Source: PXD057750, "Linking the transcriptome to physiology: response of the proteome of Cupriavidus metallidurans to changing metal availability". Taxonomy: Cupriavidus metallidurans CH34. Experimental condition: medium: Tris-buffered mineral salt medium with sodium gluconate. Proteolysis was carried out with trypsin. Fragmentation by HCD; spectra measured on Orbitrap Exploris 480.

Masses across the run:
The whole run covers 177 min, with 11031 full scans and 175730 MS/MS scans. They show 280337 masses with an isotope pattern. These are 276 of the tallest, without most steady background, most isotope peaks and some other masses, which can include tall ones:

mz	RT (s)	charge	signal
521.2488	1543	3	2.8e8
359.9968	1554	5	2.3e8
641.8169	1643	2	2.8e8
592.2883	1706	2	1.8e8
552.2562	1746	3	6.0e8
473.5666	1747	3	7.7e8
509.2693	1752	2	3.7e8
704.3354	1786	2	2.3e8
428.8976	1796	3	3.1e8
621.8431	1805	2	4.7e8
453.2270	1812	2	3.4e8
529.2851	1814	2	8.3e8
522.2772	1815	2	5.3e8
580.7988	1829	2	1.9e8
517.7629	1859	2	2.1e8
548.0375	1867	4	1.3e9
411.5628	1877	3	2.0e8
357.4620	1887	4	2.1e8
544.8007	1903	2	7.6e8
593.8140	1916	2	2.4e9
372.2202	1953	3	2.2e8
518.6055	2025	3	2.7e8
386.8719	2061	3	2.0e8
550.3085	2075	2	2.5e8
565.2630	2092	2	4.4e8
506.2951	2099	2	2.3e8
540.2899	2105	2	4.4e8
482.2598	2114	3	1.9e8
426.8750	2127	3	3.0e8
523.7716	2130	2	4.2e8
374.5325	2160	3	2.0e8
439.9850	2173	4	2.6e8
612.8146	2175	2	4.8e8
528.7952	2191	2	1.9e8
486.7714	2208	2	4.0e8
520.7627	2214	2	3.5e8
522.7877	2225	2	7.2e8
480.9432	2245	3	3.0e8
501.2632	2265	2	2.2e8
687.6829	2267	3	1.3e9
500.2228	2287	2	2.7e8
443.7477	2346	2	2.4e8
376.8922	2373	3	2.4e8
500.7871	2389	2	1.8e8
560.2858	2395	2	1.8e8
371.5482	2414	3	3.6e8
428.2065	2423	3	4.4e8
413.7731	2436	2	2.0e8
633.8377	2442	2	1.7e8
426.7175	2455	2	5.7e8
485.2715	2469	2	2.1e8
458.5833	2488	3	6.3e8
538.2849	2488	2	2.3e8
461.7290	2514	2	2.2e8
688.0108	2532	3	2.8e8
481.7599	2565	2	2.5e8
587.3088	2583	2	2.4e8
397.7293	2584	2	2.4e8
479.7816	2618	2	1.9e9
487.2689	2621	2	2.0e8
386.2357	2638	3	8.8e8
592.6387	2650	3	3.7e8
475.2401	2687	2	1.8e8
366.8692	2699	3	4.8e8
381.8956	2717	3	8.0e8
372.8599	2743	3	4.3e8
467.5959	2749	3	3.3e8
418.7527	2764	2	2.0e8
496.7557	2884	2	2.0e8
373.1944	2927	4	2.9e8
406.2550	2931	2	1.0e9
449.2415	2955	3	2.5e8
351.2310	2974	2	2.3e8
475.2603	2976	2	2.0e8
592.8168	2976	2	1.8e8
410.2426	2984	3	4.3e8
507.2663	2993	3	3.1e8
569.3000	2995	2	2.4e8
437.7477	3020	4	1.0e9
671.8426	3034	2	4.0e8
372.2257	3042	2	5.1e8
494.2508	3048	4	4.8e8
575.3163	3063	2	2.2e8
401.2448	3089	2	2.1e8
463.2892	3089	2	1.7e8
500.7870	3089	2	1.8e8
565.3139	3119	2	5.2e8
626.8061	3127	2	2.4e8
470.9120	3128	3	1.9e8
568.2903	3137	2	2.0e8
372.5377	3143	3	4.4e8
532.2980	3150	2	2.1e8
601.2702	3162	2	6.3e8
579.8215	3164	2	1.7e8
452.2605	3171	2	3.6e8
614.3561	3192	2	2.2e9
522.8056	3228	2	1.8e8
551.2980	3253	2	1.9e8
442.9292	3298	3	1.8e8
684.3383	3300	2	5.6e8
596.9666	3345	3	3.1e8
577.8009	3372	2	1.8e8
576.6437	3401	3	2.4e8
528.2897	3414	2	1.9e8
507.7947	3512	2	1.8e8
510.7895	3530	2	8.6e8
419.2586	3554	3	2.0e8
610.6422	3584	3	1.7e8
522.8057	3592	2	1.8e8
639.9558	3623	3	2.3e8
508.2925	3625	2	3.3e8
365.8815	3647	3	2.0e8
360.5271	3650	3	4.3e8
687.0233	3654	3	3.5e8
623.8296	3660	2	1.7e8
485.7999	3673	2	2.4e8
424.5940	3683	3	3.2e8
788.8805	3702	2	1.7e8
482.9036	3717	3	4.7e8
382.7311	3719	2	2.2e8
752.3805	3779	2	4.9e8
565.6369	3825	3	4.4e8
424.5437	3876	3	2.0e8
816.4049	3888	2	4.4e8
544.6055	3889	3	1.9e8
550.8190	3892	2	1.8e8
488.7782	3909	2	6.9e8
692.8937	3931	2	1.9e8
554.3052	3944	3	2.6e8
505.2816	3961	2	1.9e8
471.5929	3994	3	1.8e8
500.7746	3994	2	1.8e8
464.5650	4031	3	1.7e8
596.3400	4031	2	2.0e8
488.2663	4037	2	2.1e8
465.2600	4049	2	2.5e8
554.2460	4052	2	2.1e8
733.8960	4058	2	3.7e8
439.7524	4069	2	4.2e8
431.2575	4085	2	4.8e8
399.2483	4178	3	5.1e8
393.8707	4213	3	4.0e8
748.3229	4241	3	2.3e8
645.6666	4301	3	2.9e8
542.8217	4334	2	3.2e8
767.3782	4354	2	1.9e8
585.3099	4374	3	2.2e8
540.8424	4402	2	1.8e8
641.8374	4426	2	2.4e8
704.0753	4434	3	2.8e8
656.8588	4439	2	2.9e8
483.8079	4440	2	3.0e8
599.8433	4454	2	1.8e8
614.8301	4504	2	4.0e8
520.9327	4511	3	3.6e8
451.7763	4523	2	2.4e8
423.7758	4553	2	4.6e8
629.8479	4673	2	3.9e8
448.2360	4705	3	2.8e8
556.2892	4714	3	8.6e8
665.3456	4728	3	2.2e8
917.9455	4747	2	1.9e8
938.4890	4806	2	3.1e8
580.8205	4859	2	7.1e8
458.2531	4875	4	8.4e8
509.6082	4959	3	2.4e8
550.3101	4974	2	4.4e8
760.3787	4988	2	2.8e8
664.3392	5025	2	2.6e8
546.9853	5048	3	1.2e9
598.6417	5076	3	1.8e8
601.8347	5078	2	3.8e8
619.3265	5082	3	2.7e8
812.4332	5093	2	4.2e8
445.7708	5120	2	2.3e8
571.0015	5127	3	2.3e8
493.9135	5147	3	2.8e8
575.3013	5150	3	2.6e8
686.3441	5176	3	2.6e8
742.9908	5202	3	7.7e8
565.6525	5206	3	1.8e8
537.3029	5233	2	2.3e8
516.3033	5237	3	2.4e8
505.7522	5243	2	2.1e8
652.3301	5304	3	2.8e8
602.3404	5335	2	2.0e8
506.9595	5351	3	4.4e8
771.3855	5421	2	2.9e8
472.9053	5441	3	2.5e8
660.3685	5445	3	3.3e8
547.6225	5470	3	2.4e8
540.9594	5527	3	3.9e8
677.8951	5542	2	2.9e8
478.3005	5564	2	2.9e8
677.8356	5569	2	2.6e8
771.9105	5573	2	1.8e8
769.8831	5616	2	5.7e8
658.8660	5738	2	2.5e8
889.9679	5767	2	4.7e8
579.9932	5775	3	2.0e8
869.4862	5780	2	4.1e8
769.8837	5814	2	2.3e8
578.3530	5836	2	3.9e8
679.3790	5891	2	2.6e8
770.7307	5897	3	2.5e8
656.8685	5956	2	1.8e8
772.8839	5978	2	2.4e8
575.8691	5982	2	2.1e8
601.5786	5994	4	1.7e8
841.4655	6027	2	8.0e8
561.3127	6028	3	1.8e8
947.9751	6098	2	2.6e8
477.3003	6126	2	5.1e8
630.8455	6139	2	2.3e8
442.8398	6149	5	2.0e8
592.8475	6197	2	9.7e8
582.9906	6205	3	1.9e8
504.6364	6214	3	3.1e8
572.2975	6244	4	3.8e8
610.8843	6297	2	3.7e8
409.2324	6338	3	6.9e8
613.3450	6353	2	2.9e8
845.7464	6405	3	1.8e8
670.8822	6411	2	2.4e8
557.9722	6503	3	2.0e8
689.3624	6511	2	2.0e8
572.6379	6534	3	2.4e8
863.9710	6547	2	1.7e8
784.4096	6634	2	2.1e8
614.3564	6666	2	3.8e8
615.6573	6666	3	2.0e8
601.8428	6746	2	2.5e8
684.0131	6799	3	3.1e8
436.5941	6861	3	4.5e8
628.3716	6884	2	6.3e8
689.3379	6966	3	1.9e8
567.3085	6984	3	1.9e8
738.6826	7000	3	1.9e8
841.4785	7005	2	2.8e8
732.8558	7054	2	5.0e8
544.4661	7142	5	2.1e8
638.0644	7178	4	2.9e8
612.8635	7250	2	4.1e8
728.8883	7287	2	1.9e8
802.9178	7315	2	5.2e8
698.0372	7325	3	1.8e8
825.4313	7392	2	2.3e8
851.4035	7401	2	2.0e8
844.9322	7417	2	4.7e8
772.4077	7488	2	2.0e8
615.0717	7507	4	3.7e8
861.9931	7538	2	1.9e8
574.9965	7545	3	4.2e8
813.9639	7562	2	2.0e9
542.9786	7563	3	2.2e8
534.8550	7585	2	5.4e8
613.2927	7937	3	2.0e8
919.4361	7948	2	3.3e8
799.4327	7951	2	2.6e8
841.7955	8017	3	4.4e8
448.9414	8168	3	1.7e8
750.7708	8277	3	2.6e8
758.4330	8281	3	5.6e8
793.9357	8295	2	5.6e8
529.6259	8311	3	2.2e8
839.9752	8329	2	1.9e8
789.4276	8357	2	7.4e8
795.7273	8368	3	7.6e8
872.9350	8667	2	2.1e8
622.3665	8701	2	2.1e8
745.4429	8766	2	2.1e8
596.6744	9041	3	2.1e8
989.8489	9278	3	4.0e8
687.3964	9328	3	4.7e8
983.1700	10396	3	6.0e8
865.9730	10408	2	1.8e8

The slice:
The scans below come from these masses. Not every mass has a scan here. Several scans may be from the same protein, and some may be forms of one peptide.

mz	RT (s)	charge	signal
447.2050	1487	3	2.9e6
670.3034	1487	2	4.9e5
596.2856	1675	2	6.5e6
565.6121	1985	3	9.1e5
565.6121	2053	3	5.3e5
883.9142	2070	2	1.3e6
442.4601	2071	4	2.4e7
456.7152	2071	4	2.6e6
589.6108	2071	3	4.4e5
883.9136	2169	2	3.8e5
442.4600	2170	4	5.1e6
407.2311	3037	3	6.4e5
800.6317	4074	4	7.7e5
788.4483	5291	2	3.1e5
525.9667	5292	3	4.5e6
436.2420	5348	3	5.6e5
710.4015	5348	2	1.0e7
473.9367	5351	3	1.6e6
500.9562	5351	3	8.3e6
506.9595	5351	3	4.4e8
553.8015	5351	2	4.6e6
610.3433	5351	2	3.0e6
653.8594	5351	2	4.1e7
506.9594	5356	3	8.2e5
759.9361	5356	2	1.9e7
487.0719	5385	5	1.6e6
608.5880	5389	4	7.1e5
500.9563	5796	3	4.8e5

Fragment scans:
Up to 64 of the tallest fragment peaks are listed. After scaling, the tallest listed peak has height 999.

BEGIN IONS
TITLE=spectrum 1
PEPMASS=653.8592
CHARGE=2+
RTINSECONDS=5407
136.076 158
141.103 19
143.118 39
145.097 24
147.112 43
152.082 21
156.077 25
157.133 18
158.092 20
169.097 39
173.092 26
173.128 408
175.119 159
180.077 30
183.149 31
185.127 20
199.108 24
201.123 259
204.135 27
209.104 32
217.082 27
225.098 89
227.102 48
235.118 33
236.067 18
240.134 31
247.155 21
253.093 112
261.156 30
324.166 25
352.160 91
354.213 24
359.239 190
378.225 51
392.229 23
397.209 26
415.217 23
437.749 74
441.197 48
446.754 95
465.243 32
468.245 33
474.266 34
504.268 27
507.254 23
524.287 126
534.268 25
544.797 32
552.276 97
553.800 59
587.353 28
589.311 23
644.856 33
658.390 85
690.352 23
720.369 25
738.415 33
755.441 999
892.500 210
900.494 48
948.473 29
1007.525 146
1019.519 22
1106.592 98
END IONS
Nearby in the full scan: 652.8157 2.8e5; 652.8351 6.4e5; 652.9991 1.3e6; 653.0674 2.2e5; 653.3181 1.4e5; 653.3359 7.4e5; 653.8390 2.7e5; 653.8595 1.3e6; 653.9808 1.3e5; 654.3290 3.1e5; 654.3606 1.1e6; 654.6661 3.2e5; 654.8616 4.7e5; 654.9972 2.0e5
Plausible peptides:
1. SIVDHPALDAIR (99%)
Protein: ABC transporter, periplasmic substrate-binding protein (Rmet_1211, Q1LP29)
Labelled peaks:
755.441  y7
173.128  a2
201.123  b2
892.500  y8
359.239  y3
175.119  y1
1007.525  y9
253.093  internal DH
1106.592  y10
552.276  b5
446.754  y8^2+
352.160  internal VDH
225.098  internal DH-28
658.390  y6
437.749  y8-18^2+
553.800  y10^2+
378.225  y7^2+
169.097  internal PA
474.266  y4
235.118  internal HP
738.415  y7-17
468.245  internal PALDA
644.856  precursor-18^2+
544.797  y10-18^2+
465.243  internal IVDH
948.473  b9
587.353  y5
504.268  y9^2+
397.209  b4-18
720.369  b7
534.268  b5-18
415.217  b4
1019.519  b10
185.127  internal AL
158.092  y1-17
141.103  internal PA-28
157.133  internal AL-28

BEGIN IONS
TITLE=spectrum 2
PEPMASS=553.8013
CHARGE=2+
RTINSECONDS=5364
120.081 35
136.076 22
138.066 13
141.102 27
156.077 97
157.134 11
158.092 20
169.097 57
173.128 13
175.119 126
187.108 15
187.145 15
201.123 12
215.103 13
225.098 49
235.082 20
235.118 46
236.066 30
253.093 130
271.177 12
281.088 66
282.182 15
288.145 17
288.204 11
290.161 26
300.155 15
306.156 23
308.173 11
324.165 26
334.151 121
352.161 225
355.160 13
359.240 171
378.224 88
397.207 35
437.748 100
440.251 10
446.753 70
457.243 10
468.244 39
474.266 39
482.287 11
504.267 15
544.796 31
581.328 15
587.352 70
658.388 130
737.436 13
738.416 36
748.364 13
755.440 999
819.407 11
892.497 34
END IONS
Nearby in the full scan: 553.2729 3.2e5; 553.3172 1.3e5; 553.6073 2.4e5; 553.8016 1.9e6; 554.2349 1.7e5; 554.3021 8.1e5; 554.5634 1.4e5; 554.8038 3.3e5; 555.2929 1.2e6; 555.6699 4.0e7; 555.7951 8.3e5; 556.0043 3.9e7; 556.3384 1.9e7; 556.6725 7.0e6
Against scan 1, the neutral mass is about 200.12 Da lighter. The two peak together, so the shorter may have broken off the longer in the ion source. Recurring here: that scan's y4, y5, y6, y7, y7^2+, y8, y8^2+ and y9^2+. Shifted by that mass: that scan's b4 to 215.103 (b2 here), b5 to 352.161 (b3 here), b9 to 748.364 (b7 here), b10 to 819.407 (b8 here).
Plausible peptides:
1. VDHPALDAIR (99%)
Protein: ABC transporter, periplasmic substrate-binding protein (Rmet_1211, Q1LP29)
Labelled peaks:
755.440  y7
352.161  b3
359.240  y3
253.093  internal DH
658.388  y6
175.119  y1
334.151  b3-18
437.748  y8-18^2+
378.224  y7^2+
587.352  y5
446.753  y8^2+
169.097  internal PA
225.098  internal DH-28
235.118  internal HP
474.266  y4
468.244  internal PALDA
738.416  y7-17
397.207  internal PALD
892.497  y8
544.796  precursor-18^2+
141.102  internal PA-28
324.165  a3
306.156  internal HPA
158.092  y1-17
187.108  a2
581.328  internal PALDAI
504.267  y9^2+
300.155  internal ALD
282.182  internal PAL
215.103  b2
737.436  y7-18
748.364  b7
271.177  y2-17
288.204  y2
819.407  b8
457.243  y4-17

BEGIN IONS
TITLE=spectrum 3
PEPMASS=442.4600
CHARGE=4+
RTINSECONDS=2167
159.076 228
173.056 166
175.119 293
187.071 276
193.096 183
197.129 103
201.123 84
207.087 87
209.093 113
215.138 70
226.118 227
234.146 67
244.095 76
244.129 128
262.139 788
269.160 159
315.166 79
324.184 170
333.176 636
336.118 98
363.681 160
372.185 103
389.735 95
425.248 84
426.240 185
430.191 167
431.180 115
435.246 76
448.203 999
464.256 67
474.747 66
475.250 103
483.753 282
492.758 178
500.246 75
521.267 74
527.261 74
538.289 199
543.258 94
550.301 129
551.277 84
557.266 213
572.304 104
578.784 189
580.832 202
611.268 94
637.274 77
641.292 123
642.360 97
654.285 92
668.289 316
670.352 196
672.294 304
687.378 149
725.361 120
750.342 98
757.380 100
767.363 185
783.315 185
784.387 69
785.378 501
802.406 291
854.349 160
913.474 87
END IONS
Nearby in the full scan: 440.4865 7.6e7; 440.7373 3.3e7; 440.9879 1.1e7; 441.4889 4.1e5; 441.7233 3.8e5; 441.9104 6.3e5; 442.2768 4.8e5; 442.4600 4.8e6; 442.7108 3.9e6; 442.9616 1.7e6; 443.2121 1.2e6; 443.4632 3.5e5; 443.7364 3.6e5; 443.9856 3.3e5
Plausible peptides:
1. DGVRDELKAN[+0.9840]GYDADK (99%)
Protein: ABC transporter, periplasmic substrate-binding protein (Rmet_1211, Q1LP29)
Labelled peaks:
448.203  y4
262.139  y2
333.176  y3
785.378  b7
668.289  y6
672.294  b6
483.753  b9-18^2+
187.071  internal AN[+0.9840]
159.076  internal AN[+0.9840]-28
578.784  b11^2+
783.315  y7
767.363  b7-18
492.758  b9^2+
430.191  y4-18
173.056  b2
854.349  y8
244.129  a3
431.180  y4-17
372.185  internal KAN[+0.9840]G
757.380  a7
336.118  internal N[+0.9840]GY
611.268  y5
654.285  b6-18
913.474  b8
315.166  y3-18
500.246  internal VRDE

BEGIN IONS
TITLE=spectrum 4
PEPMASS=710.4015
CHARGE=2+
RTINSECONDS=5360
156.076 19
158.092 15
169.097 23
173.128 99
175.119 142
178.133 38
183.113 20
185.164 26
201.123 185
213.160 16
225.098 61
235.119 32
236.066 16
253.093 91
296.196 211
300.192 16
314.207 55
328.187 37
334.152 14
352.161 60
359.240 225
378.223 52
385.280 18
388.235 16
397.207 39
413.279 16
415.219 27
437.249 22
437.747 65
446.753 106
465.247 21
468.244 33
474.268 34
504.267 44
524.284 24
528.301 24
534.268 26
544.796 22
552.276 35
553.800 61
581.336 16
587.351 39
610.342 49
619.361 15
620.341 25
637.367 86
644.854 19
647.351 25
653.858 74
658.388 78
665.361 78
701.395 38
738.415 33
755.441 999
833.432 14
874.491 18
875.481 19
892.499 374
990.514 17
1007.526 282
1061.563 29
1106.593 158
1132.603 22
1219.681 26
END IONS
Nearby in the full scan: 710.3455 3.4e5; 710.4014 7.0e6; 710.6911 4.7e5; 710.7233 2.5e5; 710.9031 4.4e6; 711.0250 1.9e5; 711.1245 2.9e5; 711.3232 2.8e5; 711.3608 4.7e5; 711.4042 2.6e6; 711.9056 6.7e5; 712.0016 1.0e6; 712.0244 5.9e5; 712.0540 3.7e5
Relative to scan 1, the neutral mass is about 113.08 Da heavier. Shared peaks include that scan's y7, y7^2+, y8, y8^2+, y9, y9^2+, y10 and y10^2+. Moved by the same mass: scan 1's b2 to 314.207 (b3 here), b4 to 528.301 (b5 here), b5 to 665.361 (b6 here), b9 to 1061.563 (b10 here), b10 to 1132.603 (b11 here).
Plausible peptides:
1. LSIVDHPALDAIR (99%)
Protein: ABC transporter, periplasmic substrate-binding protein (Rmet_1211, Q1LP29)
Labelled peaks:
755.441  y7
892.499  y8
1007.526  y9
359.240  y3
296.196  b3-18
201.123  b2
1106.593  y10
175.119  y1
446.753  y8^2+
173.128  a2
253.093  internal DH
637.367  a6
665.361  b6
658.388  y6
653.858  y12^2+
437.747  y8-18^2+
225.098  internal DH-28
553.800  y10^2+
352.161  internal VDH
314.207  b3
378.223  y7^2+
610.342  y11^2+
504.267  y9^2+
587.351  y5
397.207  internal PALD
701.395  precursor-18^2+
328.187  internal IVD
474.268  y4
738.415  y7-17
468.244  internal PALDA
235.119  internal HP
1061.563  b10
415.219  internal SIVD
185.164  internal IV-28
1219.681  y11
647.351  b6-18
528.301  b5
169.097  internal PA
544.796  y10-18^2+
1132.603  b11
465.247  internal IVDH
183.113  b2-18
644.854  y12-18^2+
874.491  y8-18
385.280  a4
213.160  internal IV
300.192  internal SIV
413.279  b4
158.092  y1-17

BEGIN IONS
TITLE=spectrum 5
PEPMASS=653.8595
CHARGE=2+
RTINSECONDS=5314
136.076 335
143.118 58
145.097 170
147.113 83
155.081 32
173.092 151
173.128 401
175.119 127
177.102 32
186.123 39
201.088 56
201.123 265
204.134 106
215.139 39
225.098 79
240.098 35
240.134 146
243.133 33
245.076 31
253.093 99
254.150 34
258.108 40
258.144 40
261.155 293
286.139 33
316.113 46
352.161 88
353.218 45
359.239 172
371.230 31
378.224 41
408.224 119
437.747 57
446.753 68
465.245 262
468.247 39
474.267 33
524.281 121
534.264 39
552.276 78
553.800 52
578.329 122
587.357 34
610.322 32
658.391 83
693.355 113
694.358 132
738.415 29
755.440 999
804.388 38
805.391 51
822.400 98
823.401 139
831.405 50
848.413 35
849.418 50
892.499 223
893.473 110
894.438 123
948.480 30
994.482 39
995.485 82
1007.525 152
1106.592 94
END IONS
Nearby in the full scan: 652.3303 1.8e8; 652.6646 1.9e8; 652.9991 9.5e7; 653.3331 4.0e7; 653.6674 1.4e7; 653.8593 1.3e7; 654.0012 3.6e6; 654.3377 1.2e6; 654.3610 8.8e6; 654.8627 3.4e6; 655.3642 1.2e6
The same precursor as scan 1, but 2 min earlier. Shared peaks include that scan's y6, y7, y7^2+, y8, y8^2+, y9, y10 and y10^2+.
Plausible peptides:
1. SIVDHPALDAIR (99%)
Protein: ABC transporter, periplasmic substrate-binding protein (Rmet_1211, Q1LP29)
Labelled peaks:
755.440  y7
173.128  a2
201.123  b2
465.245  internal IVDH
892.499  y8
359.239  y3
1007.525  y9
175.119  y1
524.281  a5
408.224  b8-18^2+
253.093  internal DH
1106.592  y10
352.161  internal VDH
658.391  y6
225.098  internal DH-28
552.276  b5
446.753  y8^2+
437.747  y8-18^2+
553.800  y10^2+
378.224  y7^2+
468.247  internal PALDA
534.264  b5-18
474.267  y4
948.480  b9
738.415  y7-17

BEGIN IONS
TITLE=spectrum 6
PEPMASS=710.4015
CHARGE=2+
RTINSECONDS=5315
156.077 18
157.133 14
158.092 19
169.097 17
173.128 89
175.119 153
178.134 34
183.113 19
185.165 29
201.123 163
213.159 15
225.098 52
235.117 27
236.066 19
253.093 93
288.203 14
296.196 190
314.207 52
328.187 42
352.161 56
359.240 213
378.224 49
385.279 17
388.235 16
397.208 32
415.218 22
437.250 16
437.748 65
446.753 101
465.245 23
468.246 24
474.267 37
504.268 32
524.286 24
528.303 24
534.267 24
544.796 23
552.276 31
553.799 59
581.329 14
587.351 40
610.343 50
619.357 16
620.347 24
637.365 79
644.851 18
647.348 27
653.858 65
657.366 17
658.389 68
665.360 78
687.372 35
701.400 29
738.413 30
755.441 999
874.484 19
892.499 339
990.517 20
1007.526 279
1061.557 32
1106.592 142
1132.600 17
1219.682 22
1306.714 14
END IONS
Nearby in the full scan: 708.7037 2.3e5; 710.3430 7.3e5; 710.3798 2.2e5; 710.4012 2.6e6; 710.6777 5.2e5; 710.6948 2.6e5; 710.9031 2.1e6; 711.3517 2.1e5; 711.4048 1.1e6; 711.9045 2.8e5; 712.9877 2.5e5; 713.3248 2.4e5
The same precursor as scan 4. Recurring here: scan 4's y8^2+, y9, y9^2+, y10, y10^2+, y11, y11^2+ and y12^2+.
Plausible peptides:
1. LSIVDHPALDAIR (99%)
Protein: ABC transporter, periplasmic substrate-binding protein (Rmet_1211, Q1LP29)
Labelled peaks:
755.441  y7
892.499  y8
1007.526  y9
359.240  y3
296.196  b3-18
201.123  b2
175.119  y1
1106.592  y10
446.753  y8^2+
253.093  internal DH
173.128  a2
637.365  a6
665.360  b6
658.389  y6
437.748  y8-18^2+
653.858  y12^2+
553.799  y10^2+
352.161  internal VDH
314.207  b3
225.098  internal DH-28
610.343  y11^2+
378.224  y7^2+
328.187  internal IVD
587.351  y5
474.267  y4
1061.557  b10
397.208  internal PALD
504.268  y9^2+
738.413  y7-17
185.165  internal IV-28
701.400  precursor-18^2+
235.117  internal HP
647.348  b6-18
528.303  b5
468.246  internal PALDA
544.796  y10-18^2+
465.245  internal IVDH
415.218  internal SIVD
1219.682  y11
874.484  y8-18
183.113  b2-18
158.092  y1-17
644.851  y12-18^2+
169.097  internal PA
1132.600  b11
213.159  internal IV
1306.714  y12
581.329  internal PALDAI
288.203  y2

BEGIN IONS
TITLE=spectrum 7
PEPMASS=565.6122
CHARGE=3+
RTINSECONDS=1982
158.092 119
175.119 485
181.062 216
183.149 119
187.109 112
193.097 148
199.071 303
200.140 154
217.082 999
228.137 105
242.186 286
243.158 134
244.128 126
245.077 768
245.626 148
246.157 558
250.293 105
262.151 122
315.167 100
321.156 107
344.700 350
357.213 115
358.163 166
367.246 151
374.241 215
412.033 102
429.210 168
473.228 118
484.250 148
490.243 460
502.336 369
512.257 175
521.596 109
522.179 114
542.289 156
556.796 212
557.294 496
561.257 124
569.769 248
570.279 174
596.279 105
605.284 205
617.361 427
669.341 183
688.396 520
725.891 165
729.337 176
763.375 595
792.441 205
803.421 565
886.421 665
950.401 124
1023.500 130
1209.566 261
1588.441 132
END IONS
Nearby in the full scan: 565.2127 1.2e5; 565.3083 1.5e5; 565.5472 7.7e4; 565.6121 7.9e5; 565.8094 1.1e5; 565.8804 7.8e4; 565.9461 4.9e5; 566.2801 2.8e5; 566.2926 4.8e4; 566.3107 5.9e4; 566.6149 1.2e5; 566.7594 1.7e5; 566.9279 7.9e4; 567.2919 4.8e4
Plausible peptides:
1. DELKAN[+0.9840]GYDADKNLK (99%)
Protein: ABC transporter, periplasmic substrate-binding protein (Rmet_1211, Q1LP29)
Labelled peaks:
217.082  a2
245.077  b2
803.421  y7
688.396  y6
557.294  b5
617.361  y5
502.336  y4
344.700  y6^2+
242.186  y2-18
1209.566  y11
569.769  y10^2+
374.241  y3
605.284  y11^2+
669.341  y12^2+
729.337  b7
512.257  y9^2+
429.210  internal ADKN
358.163  b3
725.891  y13^2+
200.140  internal KA
243.158  y4-17^2+
1023.500  y9
244.128  internal DK
561.257  y10-17^2+
357.213  y3-17
596.279  y11-18^2+
315.167  internal KAN[+0.9840]

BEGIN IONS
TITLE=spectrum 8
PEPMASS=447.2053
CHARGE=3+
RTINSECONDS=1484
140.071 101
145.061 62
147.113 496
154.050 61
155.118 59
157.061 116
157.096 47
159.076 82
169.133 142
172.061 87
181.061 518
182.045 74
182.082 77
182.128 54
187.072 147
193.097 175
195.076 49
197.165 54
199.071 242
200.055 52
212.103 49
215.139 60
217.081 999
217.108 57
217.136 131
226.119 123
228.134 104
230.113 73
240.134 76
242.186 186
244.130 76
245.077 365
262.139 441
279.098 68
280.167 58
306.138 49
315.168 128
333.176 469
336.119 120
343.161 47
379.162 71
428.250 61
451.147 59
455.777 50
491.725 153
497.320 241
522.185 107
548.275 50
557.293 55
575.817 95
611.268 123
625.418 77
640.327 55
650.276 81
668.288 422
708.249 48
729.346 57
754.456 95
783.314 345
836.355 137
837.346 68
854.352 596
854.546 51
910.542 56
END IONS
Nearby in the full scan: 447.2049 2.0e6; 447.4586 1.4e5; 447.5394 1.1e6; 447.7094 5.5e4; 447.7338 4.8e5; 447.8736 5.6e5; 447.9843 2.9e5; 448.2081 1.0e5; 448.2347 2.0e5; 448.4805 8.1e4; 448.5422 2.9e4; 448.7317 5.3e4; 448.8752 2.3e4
Compared with scan 7, the neutral mass is about 355.22 Da lighter. The peaks in common include scan 7's b2, b5 and b7. Shifted by that mass: that scan's y4 to 147.113 (y1 here), y5 to 262.139 (y2 here), y6 to 333.176 (y3 here), y9 to 668.288 (y6 here), y11 to 854.352 (y8 here).
Plausible peptides:
1. DELKAN[+0.9840]GYDADK (99%)
Protein: ABC transporter, periplasmic substrate-binding protein (Rmet_1211, Q1LP29)
Labelled peaks:
217.081  a2
854.352  y8
147.113  y1
333.176  y3
262.139  y2
668.288  y6
245.077  b2
783.314  y7
242.186  internal LK
491.725  y9^2+
187.072  internal AN[+0.9840]
315.168  y3-18
611.268  y5
336.119  internal N[+0.9840]GY
159.076  internal AN[+0.9840]-28
650.276  y6-18
244.130  y2-18
279.098  internal YD
428.250  internal LKAN[+0.9840]
451.147  internal N[+0.9840]GYD
729.346  b7
557.293  b5
548.275  y10^2+
306.138  y5^2+

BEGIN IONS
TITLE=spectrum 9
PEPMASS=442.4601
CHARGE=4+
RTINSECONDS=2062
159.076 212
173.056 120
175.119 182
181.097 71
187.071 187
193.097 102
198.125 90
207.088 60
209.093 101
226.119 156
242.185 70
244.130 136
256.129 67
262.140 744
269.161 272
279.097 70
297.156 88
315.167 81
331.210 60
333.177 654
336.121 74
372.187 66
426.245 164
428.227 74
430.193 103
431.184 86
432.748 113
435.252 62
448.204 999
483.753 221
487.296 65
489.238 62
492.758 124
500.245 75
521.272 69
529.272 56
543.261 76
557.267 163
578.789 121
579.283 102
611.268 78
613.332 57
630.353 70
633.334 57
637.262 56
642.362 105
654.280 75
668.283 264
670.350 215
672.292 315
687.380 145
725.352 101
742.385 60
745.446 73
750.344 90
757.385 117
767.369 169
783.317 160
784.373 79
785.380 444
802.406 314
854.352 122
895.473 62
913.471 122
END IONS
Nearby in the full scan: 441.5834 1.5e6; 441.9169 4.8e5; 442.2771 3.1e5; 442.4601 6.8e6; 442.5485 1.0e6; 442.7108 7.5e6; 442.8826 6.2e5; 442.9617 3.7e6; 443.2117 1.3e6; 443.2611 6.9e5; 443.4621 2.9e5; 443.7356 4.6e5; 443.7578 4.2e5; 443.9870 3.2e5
Same precursor as scan 3, but 2 min earlier. The peaks in common include scan 3's b11^2+, y2, y3, y4, y5, y6, y7 and y8.
Plausible peptides:
1. DGVRDELKAN[+0.9840]GYDADK (99%)
Protein: ABC transporter, periplasmic substrate-binding protein (Rmet_1211, Q1LP29)
Labelled peaks:
448.204  y4
262.140  y2
333.177  y3
785.380  b7
672.292  b6
668.283  y6
483.753  b9-18^2+
159.076  internal AN[+0.9840]-28
187.071  internal AN[+0.9840]
767.369  b7-18
783.317  y7
244.130  a3
492.758  b9^2+
854.352  y8
913.471  b8
578.789  b11^2+
173.056  b2
757.385  a7
430.193  y4-18
431.184  y4-17
315.167  y3-18
611.268  y5
500.245  internal VRDE
654.280  b6-18
336.121  internal N[+0.9840]GY
428.227  b4
279.097  internal YD
242.185  internal LK
372.187  internal KAN[+0.9840]G
895.473  b8-18

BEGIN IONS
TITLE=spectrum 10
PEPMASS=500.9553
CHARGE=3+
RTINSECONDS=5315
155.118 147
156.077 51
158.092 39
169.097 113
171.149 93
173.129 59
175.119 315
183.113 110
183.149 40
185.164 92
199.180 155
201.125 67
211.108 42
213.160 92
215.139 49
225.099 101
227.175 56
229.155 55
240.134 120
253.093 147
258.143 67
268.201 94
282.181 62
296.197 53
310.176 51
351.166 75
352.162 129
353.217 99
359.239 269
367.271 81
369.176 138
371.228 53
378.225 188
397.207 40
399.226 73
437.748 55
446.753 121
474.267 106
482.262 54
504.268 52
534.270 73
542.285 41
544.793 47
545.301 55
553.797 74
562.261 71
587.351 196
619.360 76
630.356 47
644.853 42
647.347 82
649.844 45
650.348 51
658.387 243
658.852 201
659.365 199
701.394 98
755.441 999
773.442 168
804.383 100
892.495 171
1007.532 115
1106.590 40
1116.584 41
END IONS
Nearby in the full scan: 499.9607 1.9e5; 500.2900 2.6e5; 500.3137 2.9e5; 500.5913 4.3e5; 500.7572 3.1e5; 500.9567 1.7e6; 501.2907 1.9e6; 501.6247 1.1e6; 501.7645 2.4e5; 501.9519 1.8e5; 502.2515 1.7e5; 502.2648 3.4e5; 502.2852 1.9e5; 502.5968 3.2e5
Compared with scan 4, the neutral mass is about 81.06 Da heavier. The peaks in common include scan 4's y7, y7^2+, y8, y8^2+, y9, y9^2+, y10 and y10^2+. Shifted by that mass: scan 4's b2 to 282.181 (b3 here).
Plausible peptides:
1. VLS[-18.0106]IVDHPALDAIR (85%)
2. none of these (15%)
Protein: ABC transporter, periplasmic substrate-binding protein (Rmet_1211, Q1LP29)
Labelled peaks:
755.441  y7
175.119  y1
359.239  y3
658.387  y6
587.351  y5
378.225  y7^2+
892.495  y8
253.093  internal DH
155.118  internal LS[-18.0106]-28
352.162  internal VDH
446.753  y8^2+
1007.532  y9
169.097  internal PA
183.113  internal LS[-18.0106]
474.267  y4
225.099  internal DH-28
701.394  y13^2+
185.164  a2
213.160  b2
553.797  y10^2+
282.181  b3
437.748  y8-18^2+
296.197  internal LS[-18.0106]I
504.268  y9^2+
544.793  y10-18^2+
644.853  y12^2+
1106.590  y10
397.207  internal S[-18.0106]IVD
158.092  y1-17

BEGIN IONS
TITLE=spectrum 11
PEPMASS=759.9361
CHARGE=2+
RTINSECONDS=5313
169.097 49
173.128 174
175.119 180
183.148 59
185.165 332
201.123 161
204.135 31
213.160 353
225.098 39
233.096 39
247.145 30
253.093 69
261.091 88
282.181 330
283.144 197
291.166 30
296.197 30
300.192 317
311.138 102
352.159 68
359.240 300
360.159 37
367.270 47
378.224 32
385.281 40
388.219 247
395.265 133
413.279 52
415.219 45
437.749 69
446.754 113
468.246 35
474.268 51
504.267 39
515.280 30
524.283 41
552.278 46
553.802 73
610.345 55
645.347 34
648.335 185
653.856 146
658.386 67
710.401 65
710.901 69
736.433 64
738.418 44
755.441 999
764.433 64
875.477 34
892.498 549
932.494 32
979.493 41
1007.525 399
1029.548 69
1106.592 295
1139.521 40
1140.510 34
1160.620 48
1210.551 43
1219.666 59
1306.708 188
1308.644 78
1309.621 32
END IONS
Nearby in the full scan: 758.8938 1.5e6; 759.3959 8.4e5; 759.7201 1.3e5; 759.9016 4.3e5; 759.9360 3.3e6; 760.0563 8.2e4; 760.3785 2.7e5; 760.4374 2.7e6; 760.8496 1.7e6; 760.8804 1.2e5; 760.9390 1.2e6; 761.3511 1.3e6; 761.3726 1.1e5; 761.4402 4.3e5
Against scan 10, the neutral mass is about 18.01 Da heavier. The peaks in common include scan 10's y7, y7^2+, y8, y8^2+, y9, y9^2+, y10 and y10^2+. Moved by the same mass, divided by the ion's charge: scan 10's b3 to 300.192, y12^2+ to 653.856, y13^2+ to 710.401.
Plausible peptides:
1. VLSIVDHPALDAIR (99%)
Protein: ABC transporter, periplasmic substrate-binding protein (Rmet_1211, Q1LP29)
Labelled peaks:
755.441  y7
892.498  y8
1007.525  y9
213.160  b2
185.165  a2
282.181  b3-18
300.192  b3
359.240  y3
1106.592  y10
1306.708  y12
175.119  y1
173.128  internal LS-28
201.123  internal LS
653.856  y12^2+
395.265  b4-18
446.754  y8^2+
553.802  y10^2+
437.749  y8-18^2+
710.901  y13^2+ iso1
253.093  internal DH
352.159  internal VDH
658.386  y6
710.401  y13^2+
736.433  a7
764.433  b7
610.345  y11^2+
413.279  b4
474.268  y4
169.097  internal PA
1160.620  b11
415.219  internal SIVD
738.418  y7-17
385.281  a4
504.267  y9^2+
225.098  internal DH-28
468.246  internal PALDA
875.477  y8-17
645.347  y12-17^2+
378.224  y7^2+
Probably mixed in: FYAC[+57.0215]SMLPYPSGK [z=2] - y2 204.135, y3 291.166, b2 311.138, y4 388.219, y6 648.335, y9 979.493, y10 1139.521, y11 1210.551

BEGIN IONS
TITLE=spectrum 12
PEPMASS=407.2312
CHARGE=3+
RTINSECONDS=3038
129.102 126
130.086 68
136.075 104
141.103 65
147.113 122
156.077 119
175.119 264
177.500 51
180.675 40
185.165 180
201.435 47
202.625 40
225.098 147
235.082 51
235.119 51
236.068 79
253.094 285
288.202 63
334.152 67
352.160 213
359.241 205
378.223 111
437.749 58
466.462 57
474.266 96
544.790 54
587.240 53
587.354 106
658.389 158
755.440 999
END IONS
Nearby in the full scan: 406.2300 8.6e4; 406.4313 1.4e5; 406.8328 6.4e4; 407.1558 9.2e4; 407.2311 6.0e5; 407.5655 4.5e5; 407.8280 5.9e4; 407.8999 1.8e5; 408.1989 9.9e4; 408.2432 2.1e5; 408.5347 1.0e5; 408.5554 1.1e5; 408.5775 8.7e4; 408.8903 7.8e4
Against scan 1, this peptide measures about 87.03 Da lighter. The peaks in common include that scan's y1, y3, y4, y5, y6, y7 and y7^2+.
Plausible peptides:
1. IVDHPALDAIR (99%)
Protein: ABC transporter, periplasmic substrate-binding protein (Rmet_1211, Q1LP29)
Labelled peaks:
755.440  y7
253.094  internal DH
175.119  y1
352.160  internal VDH
359.241  y3
185.165  a2
658.389  y6
225.098  internal DH-28
378.223  y7^2+
587.354  y5
474.266  y4
288.202  y2
437.749  y8-18^2+
544.790  y10-18^2+
235.119  internal HP

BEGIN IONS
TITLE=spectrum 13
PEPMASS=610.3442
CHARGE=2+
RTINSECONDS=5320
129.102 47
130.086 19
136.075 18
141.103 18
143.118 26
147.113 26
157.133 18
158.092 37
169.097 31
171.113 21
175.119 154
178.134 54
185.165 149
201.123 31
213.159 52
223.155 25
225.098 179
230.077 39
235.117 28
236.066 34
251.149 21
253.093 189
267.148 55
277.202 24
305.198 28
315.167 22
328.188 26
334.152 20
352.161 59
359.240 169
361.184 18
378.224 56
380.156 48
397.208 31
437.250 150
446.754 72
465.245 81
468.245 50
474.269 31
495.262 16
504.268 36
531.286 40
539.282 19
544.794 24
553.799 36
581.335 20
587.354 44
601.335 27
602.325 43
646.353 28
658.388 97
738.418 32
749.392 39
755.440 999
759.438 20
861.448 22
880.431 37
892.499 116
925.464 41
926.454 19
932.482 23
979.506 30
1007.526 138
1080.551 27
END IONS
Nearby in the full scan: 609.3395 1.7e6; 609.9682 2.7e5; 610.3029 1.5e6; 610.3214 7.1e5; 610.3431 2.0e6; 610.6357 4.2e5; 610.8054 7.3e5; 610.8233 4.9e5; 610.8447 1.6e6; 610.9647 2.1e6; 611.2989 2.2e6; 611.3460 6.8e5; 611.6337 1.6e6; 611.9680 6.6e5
Same neutral mass as scan 12, at another charge, but 38 min later. Recurring here: that scan's y1, y3, y4, y5, y6, y7 and y7^2+.
Plausible peptides:
1. IVDHPALDAIR (99%)
Protein: ABC transporter, periplasmic substrate-binding protein (Rmet_1211, Q1LP29)
Labelled peaks:
755.440  y7
253.093  internal DH
225.098  internal DH-28
359.240  y3
175.119  y1
437.250  a4
185.165  a2
1007.526  y9
892.499  y8
658.388  y6
465.245  b4
446.754  y8^2+
352.161  internal VDH
378.224  y7^2+
213.159  b2
468.245  internal PALDA
587.354  y5
158.092  y1-17
504.268  y9^2+
553.799  y10^2+
738.418  y7-17
397.208  internal PALD
474.269  y4
169.097  internal PA
235.117  internal HP
601.335  precursor-18^2+
328.188  b3
544.794  y10-18^2+
932.482  b9
861.448  b8
141.103  internal PA-28
495.262  y9-18^2+

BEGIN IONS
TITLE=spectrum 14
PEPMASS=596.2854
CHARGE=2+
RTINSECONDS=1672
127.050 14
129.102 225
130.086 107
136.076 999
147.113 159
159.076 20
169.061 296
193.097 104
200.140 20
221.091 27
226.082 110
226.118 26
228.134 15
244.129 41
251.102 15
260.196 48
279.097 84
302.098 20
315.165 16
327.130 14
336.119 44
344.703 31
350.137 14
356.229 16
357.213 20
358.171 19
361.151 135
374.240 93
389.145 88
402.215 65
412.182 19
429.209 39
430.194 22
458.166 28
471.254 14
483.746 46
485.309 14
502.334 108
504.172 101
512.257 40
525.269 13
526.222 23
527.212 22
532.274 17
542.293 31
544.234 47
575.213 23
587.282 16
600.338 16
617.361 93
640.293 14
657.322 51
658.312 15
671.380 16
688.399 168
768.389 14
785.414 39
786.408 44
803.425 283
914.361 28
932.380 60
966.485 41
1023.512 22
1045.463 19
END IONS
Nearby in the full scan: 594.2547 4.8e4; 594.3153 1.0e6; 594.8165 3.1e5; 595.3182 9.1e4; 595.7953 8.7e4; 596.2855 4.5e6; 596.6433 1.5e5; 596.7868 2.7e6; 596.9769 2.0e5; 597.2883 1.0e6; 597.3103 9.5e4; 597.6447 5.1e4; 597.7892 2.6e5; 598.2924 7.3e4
Compared with scan 7, this peptide measures about 503.26 Da lighter. Recurring here: that scan's y3, y4, y5, y6, y6^2+, y7, y9 and y9^2+. Moved by the same mass: scan 7's b7 to 226.082 (b3 here).
Plausible peptides:
1. AN[-17.0265]GYDADKNLK (75%)
2. none of these (25%)
Protein: ABC transporter, periplasmic substrate-binding protein (Rmet_1211, Q1LP29), if the peptide is right
Labelled peaks:
136.076  immonium Y
169.061  b2
803.425  y7
129.102  y1-18
688.399  y6
147.113  y1
361.151  a4
226.082  b3
502.334  y4
130.086  y1-17
193.097  internal GY-28
504.172  b5
617.361  y5
374.240  y3
389.145  b4
279.097  internal YD
402.215  y7^2+
932.380  b9
260.196  y2
483.746  y8^2+
336.119  internal GYD
244.129  internal DK
966.485  y8
512.257  y9^2+
785.414  y7-18
429.209  internal ADKN
344.703  y6^2+
914.361  b9-18
221.091  internal GY
575.213  b6
1023.512  y9
430.194  internal DADK
357.213  y3-17
200.140  internal NL-28
302.098  internal DAD
1045.463  b10
358.171  internal DKN
356.229  y3-18
315.165  internal ADK
587.282  precursor-18^2+
600.338  y5-17
251.102  internal YD-28
228.134  internal NL
471.254  internal DKNL
485.309  y4-17
350.137  internal YDA

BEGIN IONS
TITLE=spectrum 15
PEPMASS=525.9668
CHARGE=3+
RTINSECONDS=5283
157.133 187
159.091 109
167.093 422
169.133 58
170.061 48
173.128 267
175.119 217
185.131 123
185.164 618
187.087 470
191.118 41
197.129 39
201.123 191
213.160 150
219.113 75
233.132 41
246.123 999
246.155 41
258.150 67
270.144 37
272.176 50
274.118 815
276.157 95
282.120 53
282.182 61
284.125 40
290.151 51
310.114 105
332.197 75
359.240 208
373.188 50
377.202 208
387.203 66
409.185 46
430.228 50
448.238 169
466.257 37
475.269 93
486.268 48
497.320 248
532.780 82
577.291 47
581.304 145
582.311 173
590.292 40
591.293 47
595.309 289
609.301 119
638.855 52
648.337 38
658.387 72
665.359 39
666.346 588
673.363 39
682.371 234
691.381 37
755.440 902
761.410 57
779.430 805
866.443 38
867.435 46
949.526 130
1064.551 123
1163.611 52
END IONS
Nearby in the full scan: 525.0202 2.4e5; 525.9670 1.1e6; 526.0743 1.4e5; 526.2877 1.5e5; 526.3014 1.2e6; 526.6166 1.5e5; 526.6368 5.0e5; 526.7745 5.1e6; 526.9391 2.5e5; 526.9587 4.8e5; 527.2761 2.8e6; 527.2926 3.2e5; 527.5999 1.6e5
Relative to scan 11, this peptide measures about 57.02 Da heavier. Recurring here: scan 11's b2, y1, y3, y6 and y7. Shifted by that mass, divided by the ion's charge: scan 11's y8 to 949.526, y8^2+ to 475.269, y9 to 1064.551, y9^2+ to 532.780, y10 to 1163.611.
Plausible peptides:
1. VLSIVDH[+57.0215]PALDAIR (90%)
Protein: ABC transporter, periplasmic substrate-binding protein (Rmet_1211, Q1LP29)
Labelled peaks:
755.440  y7
185.164  a2
682.371  y12^2+
175.119  y1
359.240  y3
582.311  y10^2+
213.160  b2
949.526  y8
1064.551  y9
475.269  y8^2+
532.780  y9^2+
658.387  y6
282.182  b3-18
1163.611  y10
638.855  y11^2+
486.268  b9-18^2+
409.185  internal VDH[+57.0215]
673.363  y12-18^2+
466.257  y8-18^2+

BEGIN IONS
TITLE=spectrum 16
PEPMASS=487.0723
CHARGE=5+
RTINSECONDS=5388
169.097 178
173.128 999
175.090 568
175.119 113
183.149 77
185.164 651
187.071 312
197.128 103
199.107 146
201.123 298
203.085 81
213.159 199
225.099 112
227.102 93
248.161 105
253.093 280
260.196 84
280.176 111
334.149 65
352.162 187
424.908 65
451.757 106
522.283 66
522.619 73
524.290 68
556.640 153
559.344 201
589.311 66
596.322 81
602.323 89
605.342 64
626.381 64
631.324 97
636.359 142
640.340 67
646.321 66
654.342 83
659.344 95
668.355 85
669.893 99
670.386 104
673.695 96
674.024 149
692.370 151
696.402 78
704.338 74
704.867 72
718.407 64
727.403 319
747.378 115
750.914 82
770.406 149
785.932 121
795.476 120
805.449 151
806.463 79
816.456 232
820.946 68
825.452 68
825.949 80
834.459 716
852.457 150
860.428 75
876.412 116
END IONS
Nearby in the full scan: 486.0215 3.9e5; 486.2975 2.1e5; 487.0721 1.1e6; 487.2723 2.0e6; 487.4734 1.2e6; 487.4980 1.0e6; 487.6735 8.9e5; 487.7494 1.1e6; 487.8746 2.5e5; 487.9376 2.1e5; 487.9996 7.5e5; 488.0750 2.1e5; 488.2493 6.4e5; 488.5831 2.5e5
Plausible peptides:
1. VLSIVDHPALDAIRDGVRDELK (90%)
Protein: ABC transporter, periplasmic substrate-binding protein (Rmet_1211, Q1LP29)
Labelled peaks:
834.459  y15^2+
185.164  a2
816.456  y7
213.159  b2
352.162  internal VDH
556.640  y15^3+
674.024  y18^3+ iso1
636.359  y11^2+
785.932  y14^2+
673.695  y18^3+
602.323  y16^3+
260.196  y2
825.949  y15-17^2+
825.452  y15-18^2+
524.290  y14^3+

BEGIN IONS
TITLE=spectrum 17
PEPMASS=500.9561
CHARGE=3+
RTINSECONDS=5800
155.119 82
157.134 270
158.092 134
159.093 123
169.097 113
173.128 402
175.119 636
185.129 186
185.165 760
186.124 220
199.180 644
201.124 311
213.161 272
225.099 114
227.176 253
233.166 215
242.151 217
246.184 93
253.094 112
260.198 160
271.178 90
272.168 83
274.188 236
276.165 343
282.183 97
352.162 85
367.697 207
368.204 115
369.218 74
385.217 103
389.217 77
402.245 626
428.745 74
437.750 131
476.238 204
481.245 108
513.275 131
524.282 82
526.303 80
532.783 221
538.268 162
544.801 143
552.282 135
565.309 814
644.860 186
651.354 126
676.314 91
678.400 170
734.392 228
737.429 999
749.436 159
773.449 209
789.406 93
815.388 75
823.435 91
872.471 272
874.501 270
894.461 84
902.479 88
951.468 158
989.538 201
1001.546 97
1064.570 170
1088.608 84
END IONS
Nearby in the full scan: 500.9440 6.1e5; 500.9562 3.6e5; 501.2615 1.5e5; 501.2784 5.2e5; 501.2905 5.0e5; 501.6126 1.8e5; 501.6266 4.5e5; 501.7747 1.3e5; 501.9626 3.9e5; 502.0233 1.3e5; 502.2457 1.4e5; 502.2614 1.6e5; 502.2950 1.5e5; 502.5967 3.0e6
Plausible peptides:
1. VLSIVDHPALD[-18.0106]AIR (35%)
2. none of these (65%)
Protein: ABC transporter, periplasmic substrate-binding protein (Rmet_1211, Q1LP29), if the peptide is right
Labelled peaks:
737.429  y7
185.165  a2
175.119  y1
276.165  y5-18^2+
213.161  b2
874.501  y8
644.860  y12^2+
544.801  y10^2+
158.092  y1-17
437.750  y8^2+
282.183  b3-18
271.178  y2-17
352.162  internal VDH
428.745  y8-18^2+
369.218  y7^2+

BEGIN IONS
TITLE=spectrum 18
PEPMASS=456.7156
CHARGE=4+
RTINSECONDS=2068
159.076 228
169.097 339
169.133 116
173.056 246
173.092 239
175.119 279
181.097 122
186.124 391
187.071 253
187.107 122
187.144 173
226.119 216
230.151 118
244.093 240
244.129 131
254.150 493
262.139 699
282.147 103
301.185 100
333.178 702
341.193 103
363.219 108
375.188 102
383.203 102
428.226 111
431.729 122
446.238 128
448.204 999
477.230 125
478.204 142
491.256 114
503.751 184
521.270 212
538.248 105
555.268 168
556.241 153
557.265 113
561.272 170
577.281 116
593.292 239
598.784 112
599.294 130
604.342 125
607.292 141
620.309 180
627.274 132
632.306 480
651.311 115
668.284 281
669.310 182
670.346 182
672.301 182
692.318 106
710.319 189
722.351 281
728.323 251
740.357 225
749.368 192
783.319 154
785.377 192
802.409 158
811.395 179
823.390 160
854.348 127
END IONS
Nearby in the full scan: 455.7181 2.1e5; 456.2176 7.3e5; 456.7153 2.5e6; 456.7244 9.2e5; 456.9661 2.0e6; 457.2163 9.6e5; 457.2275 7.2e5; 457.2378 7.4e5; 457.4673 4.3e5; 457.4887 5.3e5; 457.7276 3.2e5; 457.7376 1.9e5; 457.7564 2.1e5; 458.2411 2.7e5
Compared with scan 9, this peptide measures about 57.02 Da heavier. The peaks in common include scan 9's b2, b4, b6, b7, y2, y3, y4 and y6. Shifted by that mass, divided by the ion's charge: that scan's b11^2+ to 607.292.
Plausible peptides:
1. DGVRDELK[+58.0055]ANGYDADK (70%)
2. none of these (30%)
Protein: ABC transporter, periplasmic substrate-binding protein (Rmet_1211, Q1LP29), if the peptide is right
Labelled peaks:
448.204  y4
333.178  y3
262.139  y2
632.306  y11-18^2+
668.284  y6
173.056  b2
785.377  b7
672.301  b6
607.292  b11^2+
244.129  a3
598.784  b11-17^2+
428.226  b4

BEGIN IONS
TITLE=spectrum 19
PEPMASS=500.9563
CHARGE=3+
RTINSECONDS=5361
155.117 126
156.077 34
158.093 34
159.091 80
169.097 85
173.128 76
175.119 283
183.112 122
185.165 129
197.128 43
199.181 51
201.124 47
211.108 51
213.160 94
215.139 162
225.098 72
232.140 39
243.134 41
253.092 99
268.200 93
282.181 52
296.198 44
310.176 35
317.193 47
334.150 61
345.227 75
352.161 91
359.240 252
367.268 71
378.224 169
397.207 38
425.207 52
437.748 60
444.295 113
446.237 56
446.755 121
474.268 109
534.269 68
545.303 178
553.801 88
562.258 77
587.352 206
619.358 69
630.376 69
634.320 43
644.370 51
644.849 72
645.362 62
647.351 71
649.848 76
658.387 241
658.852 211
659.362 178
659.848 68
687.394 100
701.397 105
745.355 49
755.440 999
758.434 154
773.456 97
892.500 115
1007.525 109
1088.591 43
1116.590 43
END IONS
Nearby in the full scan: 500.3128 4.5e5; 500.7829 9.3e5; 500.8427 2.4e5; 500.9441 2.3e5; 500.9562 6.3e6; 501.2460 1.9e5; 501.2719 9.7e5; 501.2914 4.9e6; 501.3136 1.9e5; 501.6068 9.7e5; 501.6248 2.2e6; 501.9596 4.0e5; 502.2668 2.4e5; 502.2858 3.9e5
Plausible peptides: none found

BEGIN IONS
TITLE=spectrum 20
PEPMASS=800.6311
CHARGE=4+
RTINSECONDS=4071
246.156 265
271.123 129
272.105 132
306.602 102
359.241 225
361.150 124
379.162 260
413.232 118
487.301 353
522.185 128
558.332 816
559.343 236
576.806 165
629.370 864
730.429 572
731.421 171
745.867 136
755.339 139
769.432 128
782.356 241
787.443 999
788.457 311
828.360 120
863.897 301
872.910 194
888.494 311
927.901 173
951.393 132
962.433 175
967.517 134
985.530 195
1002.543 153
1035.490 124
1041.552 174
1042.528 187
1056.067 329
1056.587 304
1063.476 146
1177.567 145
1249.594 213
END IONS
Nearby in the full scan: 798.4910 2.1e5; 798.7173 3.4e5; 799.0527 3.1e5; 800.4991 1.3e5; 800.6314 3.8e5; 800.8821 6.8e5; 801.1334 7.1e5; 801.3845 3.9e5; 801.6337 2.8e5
Plausible peptides:
1. ANGYDADKNLK[+58.0055]WEYQSAQGNTGTAAQIAR (20%)
2. ANGYDADK[+58.0055]NLKWEYQSAQGNTGTAAQIAR (15%)
3. none of these (65%)
The doubt is over which residue is modified.
Protein: ABC transporter, periplasmic substrate-binding protein (Rmet_1211, Q1LP29), if the peptide is right
Labelled peaks (best match):
787.443  y8
629.370  y6
558.332  y5
730.429  y7
487.301  y4
888.494  y9
863.897  b14^2+
246.156  y2
379.162  internal YQS
782.356  b13^2+
359.241  y3
1042.528  y11-17
962.433  b16-18^2+
1041.552  y11-18
927.901  b15^2+
1002.543  y10
769.432  y8-18
361.150  internal YQS-18

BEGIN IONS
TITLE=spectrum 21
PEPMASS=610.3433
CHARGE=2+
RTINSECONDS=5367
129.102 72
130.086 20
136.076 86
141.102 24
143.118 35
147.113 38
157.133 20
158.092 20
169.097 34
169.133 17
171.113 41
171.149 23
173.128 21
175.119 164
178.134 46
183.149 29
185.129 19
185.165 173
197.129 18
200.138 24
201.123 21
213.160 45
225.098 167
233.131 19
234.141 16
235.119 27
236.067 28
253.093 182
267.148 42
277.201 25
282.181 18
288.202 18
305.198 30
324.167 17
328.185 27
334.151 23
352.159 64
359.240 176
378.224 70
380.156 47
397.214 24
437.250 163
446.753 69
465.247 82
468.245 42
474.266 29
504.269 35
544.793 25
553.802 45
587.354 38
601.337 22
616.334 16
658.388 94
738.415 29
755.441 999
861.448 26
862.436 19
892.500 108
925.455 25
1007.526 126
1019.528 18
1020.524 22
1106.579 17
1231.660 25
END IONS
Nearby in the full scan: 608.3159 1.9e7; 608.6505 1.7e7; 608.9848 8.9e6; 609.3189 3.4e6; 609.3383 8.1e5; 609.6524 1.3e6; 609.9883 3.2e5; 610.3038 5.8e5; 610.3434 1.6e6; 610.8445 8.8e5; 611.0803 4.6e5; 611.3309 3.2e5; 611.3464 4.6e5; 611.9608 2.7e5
The same neutral mass as scan 12, in a different charge state, but 39 min later. The peaks in common include scan 12's y1, y2, y3, y4, y5, y6, y7 and y7^2+.
Plausible peptides:
1. IVDHPALDAIR (99%)
Protein: ABC transporter, periplasmic substrate-binding protein (Rmet_1211, Q1LP29)
Labelled peaks:
755.441  y7
253.093  internal DH
359.240  y3
185.165  a2
225.098  internal DH-28
175.119  y1
437.250  a4
1007.526  y9
892.500  y8
658.388  y6
465.247  b4
378.224  y7^2+
446.753  y8^2+
352.159  internal VDH
213.160  b2
553.802  y10^2+
468.245  internal PALDA
587.354  y5
504.269  y9^2+
169.097  internal PA
474.266  y4
738.415  y7-17
235.119  internal HP
328.185  b3
861.448  b8
544.793  y10-18^2+
141.102  internal PA-28
601.337  precursor-18^2+
157.133  internal AL-28
158.092  y1-17
185.129  internal AL
288.202  y2
282.181  internal PAL

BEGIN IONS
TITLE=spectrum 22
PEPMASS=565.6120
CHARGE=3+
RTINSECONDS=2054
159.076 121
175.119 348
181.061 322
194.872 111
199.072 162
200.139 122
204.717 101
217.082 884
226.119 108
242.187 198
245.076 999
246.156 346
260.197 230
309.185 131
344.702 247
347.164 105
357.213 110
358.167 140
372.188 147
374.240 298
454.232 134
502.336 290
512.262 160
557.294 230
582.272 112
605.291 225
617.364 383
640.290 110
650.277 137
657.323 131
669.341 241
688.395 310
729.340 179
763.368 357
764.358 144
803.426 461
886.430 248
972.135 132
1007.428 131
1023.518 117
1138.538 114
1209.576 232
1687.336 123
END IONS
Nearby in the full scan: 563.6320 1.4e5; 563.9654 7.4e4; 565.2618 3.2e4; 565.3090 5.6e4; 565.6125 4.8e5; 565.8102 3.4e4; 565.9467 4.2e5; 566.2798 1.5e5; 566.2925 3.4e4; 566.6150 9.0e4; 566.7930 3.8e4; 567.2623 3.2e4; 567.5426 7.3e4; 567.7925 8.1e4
The same precursor as scan 7. The peaks in common include scan 7's y6, y6^2+, y7, y9, y9^2+, y11, y11^2+ and y12^2+.
Plausible peptides:
1. DELKAN[+0.9840]GYDADKNLK (99%)
Protein: ABC transporter, periplasmic substrate-binding protein (Rmet_1211, Q1LP29)
Labelled peaks:
245.076  b2
217.082  a2
803.426  y7
617.364  y5
688.395  y6
374.240  y3
502.336  y4
344.702  y6^2+
669.341  y12^2+
1209.576  y11
260.197  y2
557.294  b5
605.291  y11^2+
242.187  y2-18
729.340  b7
512.262  y9^2+
372.188  internal KAN[+0.9840]G
358.167  b3
1007.428  b9
309.185  y5^2+
200.139  internal KA
1023.518  y9
1138.538  y10
357.213  y3-17

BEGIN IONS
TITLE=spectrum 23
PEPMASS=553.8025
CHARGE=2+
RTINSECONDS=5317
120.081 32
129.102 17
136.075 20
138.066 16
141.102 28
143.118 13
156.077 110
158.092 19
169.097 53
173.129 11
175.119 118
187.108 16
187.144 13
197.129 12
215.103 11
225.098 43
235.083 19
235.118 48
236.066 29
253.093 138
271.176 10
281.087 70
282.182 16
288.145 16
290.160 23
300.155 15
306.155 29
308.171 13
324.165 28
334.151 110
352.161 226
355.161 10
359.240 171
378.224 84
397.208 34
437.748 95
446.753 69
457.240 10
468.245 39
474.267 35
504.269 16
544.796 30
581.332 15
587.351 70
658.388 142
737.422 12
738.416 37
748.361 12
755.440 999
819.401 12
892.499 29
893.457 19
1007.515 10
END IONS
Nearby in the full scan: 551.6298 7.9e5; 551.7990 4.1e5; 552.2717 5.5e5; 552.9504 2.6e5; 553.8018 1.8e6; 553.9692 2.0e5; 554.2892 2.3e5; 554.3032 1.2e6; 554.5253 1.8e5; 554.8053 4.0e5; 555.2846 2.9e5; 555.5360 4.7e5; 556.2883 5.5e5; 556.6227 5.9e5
Same precursor as scan 2. Shared peaks include that scan's y4, y5, y6, y7, y7^2+, y8, y8^2+ and y9^2+.
Plausible peptides:
1. VDHPALDAIR (99%)
Protein: ABC transporter, periplasmic substrate-binding protein (Rmet_1211, Q1LP29)
Labelled peaks:
755.440  y7
352.161  b3
359.240  y3
658.388  y6
253.093  internal DH
175.119  y1
334.151  b3-18
437.748  y8-18^2+
378.224  y7^2+
587.351  y5
446.753  y8^2+
169.097  internal PA
235.118  internal HP
225.098  internal DH-28
468.245  internal PALDA
738.416  y7-17
474.267  y4
397.208  internal PALD
544.796  precursor-18^2+
306.155  internal HPA
892.499  y8
141.102  internal PA-28
324.165  a3
158.092  y1-17
282.182  internal PAL
187.108  a2
504.269  y9^2+
581.332  internal PALDAI
300.155  internal ALD
748.361  b7
819.401  b8
215.103  b2
457.240  y4-17
271.176  y2-17

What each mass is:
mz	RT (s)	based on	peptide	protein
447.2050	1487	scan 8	DELKAN[+0.9840]GYDADK	ABC transporter, periplasmic substrate-binding protein (Q1LP29)
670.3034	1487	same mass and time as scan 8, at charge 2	DELKAN[+0.9840]GYDADK	ABC transporter, periplasmic substrate-binding protein (Q1LP29)
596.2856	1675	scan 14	AN[-17.0265]GYDADKNLK (uncertain)	ABC transporter, periplasmic substrate-binding protein (Q1LP29), if the peptide is right
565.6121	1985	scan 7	DELKAN[+0.9840]GYDADKNLK	ABC transporter, periplasmic substrate-binding protein (Q1LP29)
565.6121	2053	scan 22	DELKAN[+0.9840]GYDADKNLK	ABC transporter, periplasmic substrate-binding protein (Q1LP29)
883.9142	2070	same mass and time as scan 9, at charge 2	DGVRDELKAN[+0.9840]GYDADK	ABC transporter, periplasmic substrate-binding protein (Q1LP29)
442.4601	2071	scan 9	DGVRDELKAN[+0.9840]GYDADK	ABC transporter, periplasmic substrate-binding protein (Q1LP29)
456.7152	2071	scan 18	DGVRDELK[+58.0055]ANGYDADK (uncertain)	ABC transporter, periplasmic substrate-binding protein (Q1LP29), if the peptide is right
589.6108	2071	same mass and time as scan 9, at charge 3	DGVRDELKAN[+0.9840]GYDADK	ABC transporter, periplasmic substrate-binding protein (Q1LP29)
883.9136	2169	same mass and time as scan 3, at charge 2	DGVRDELKAN[+0.9840]GYDADK	ABC transporter, periplasmic substrate-binding protein (Q1LP29)
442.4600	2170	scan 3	DGVRDELKAN[+0.9840]GYDADK	ABC transporter, periplasmic substrate-binding protein (Q1LP29)
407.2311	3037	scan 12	IVDHPALDAIR	ABC transporter, periplasmic substrate-binding protein (Q1LP29)
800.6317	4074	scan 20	ANGYDADKNLK[+58.0055]WEYQSAQGNTGTAAQIAR (only a guess)	ABC transporter, periplasmic substrate-binding protein (Q1LP29), if the peptide is right
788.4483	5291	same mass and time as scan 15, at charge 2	VLSIVDH[+57.0215]PALDAIR	ABC transporter, periplasmic substrate-binding protein (Q1LP29)
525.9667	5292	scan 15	VLSIVDH[+57.0215]PALDAIR	ABC transporter, periplasmic substrate-binding protein (Q1LP29)
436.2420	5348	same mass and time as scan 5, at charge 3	SIVDHPALDAIR	ABC transporter, periplasmic substrate-binding protein (Q1LP29)
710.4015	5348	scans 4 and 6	LSIVDHPALDAIR	ABC transporter, periplasmic substrate-binding protein (Q1LP29)
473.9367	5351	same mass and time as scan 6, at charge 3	LSIVDHPALDAIR	ABC transporter, periplasmic substrate-binding protein (Q1LP29)
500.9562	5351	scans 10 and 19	VLS[-18.0106]IVDHPALDAIR	ABC transporter, periplasmic substrate-binding protein (Q1LP29)
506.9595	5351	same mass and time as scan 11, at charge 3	VLSIVDHPALDAIR	ABC transporter, periplasmic substrate-binding protein (Q1LP29)
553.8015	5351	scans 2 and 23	VDHPALDAIR	ABC transporter, periplasmic substrate-binding protein (Q1LP29)
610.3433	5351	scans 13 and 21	IVDHPALDAIR	ABC transporter, periplasmic substrate-binding protein (Q1LP29)
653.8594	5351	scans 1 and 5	SIVDHPALDAIR	ABC transporter, periplasmic substrate-binding protein (Q1LP29)
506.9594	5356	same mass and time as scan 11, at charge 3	VLSIVDHPALDAIR	ABC transporter, periplasmic substrate-binding protein (Q1LP29)
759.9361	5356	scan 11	VLSIVDHPALDAIR	ABC transporter, periplasmic substrate-binding protein (Q1LP29)
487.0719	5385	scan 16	VLSIVDHPALDAIRDGVRDELK	ABC transporter, periplasmic substrate-binding protein (Q1LP29)
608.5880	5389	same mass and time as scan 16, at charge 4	VLSIVDHPALDAIRDGVRDELK	ABC transporter, periplasmic substrate-binding protein (Q1LP29)
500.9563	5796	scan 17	VLSIVDHPALD[-18.0106]AIR (only a guess)	ABC transporter, periplasmic substrate-binding protein (Q1LP29), if the peptide is right

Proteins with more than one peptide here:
- Scans 1, 2, 3, 4, 5, 6, 7, 8, 9, 10, 11, 12, 13, 15, 16, 21, 22 and 23: 9 peptides of ABC transporter, periplasmic substrate-binding protein (Rmet_1211, Q1LP29). These scans cover residues 33-65 of its 323 residues. Scans 14, 17, 18 and 20 may belong here too.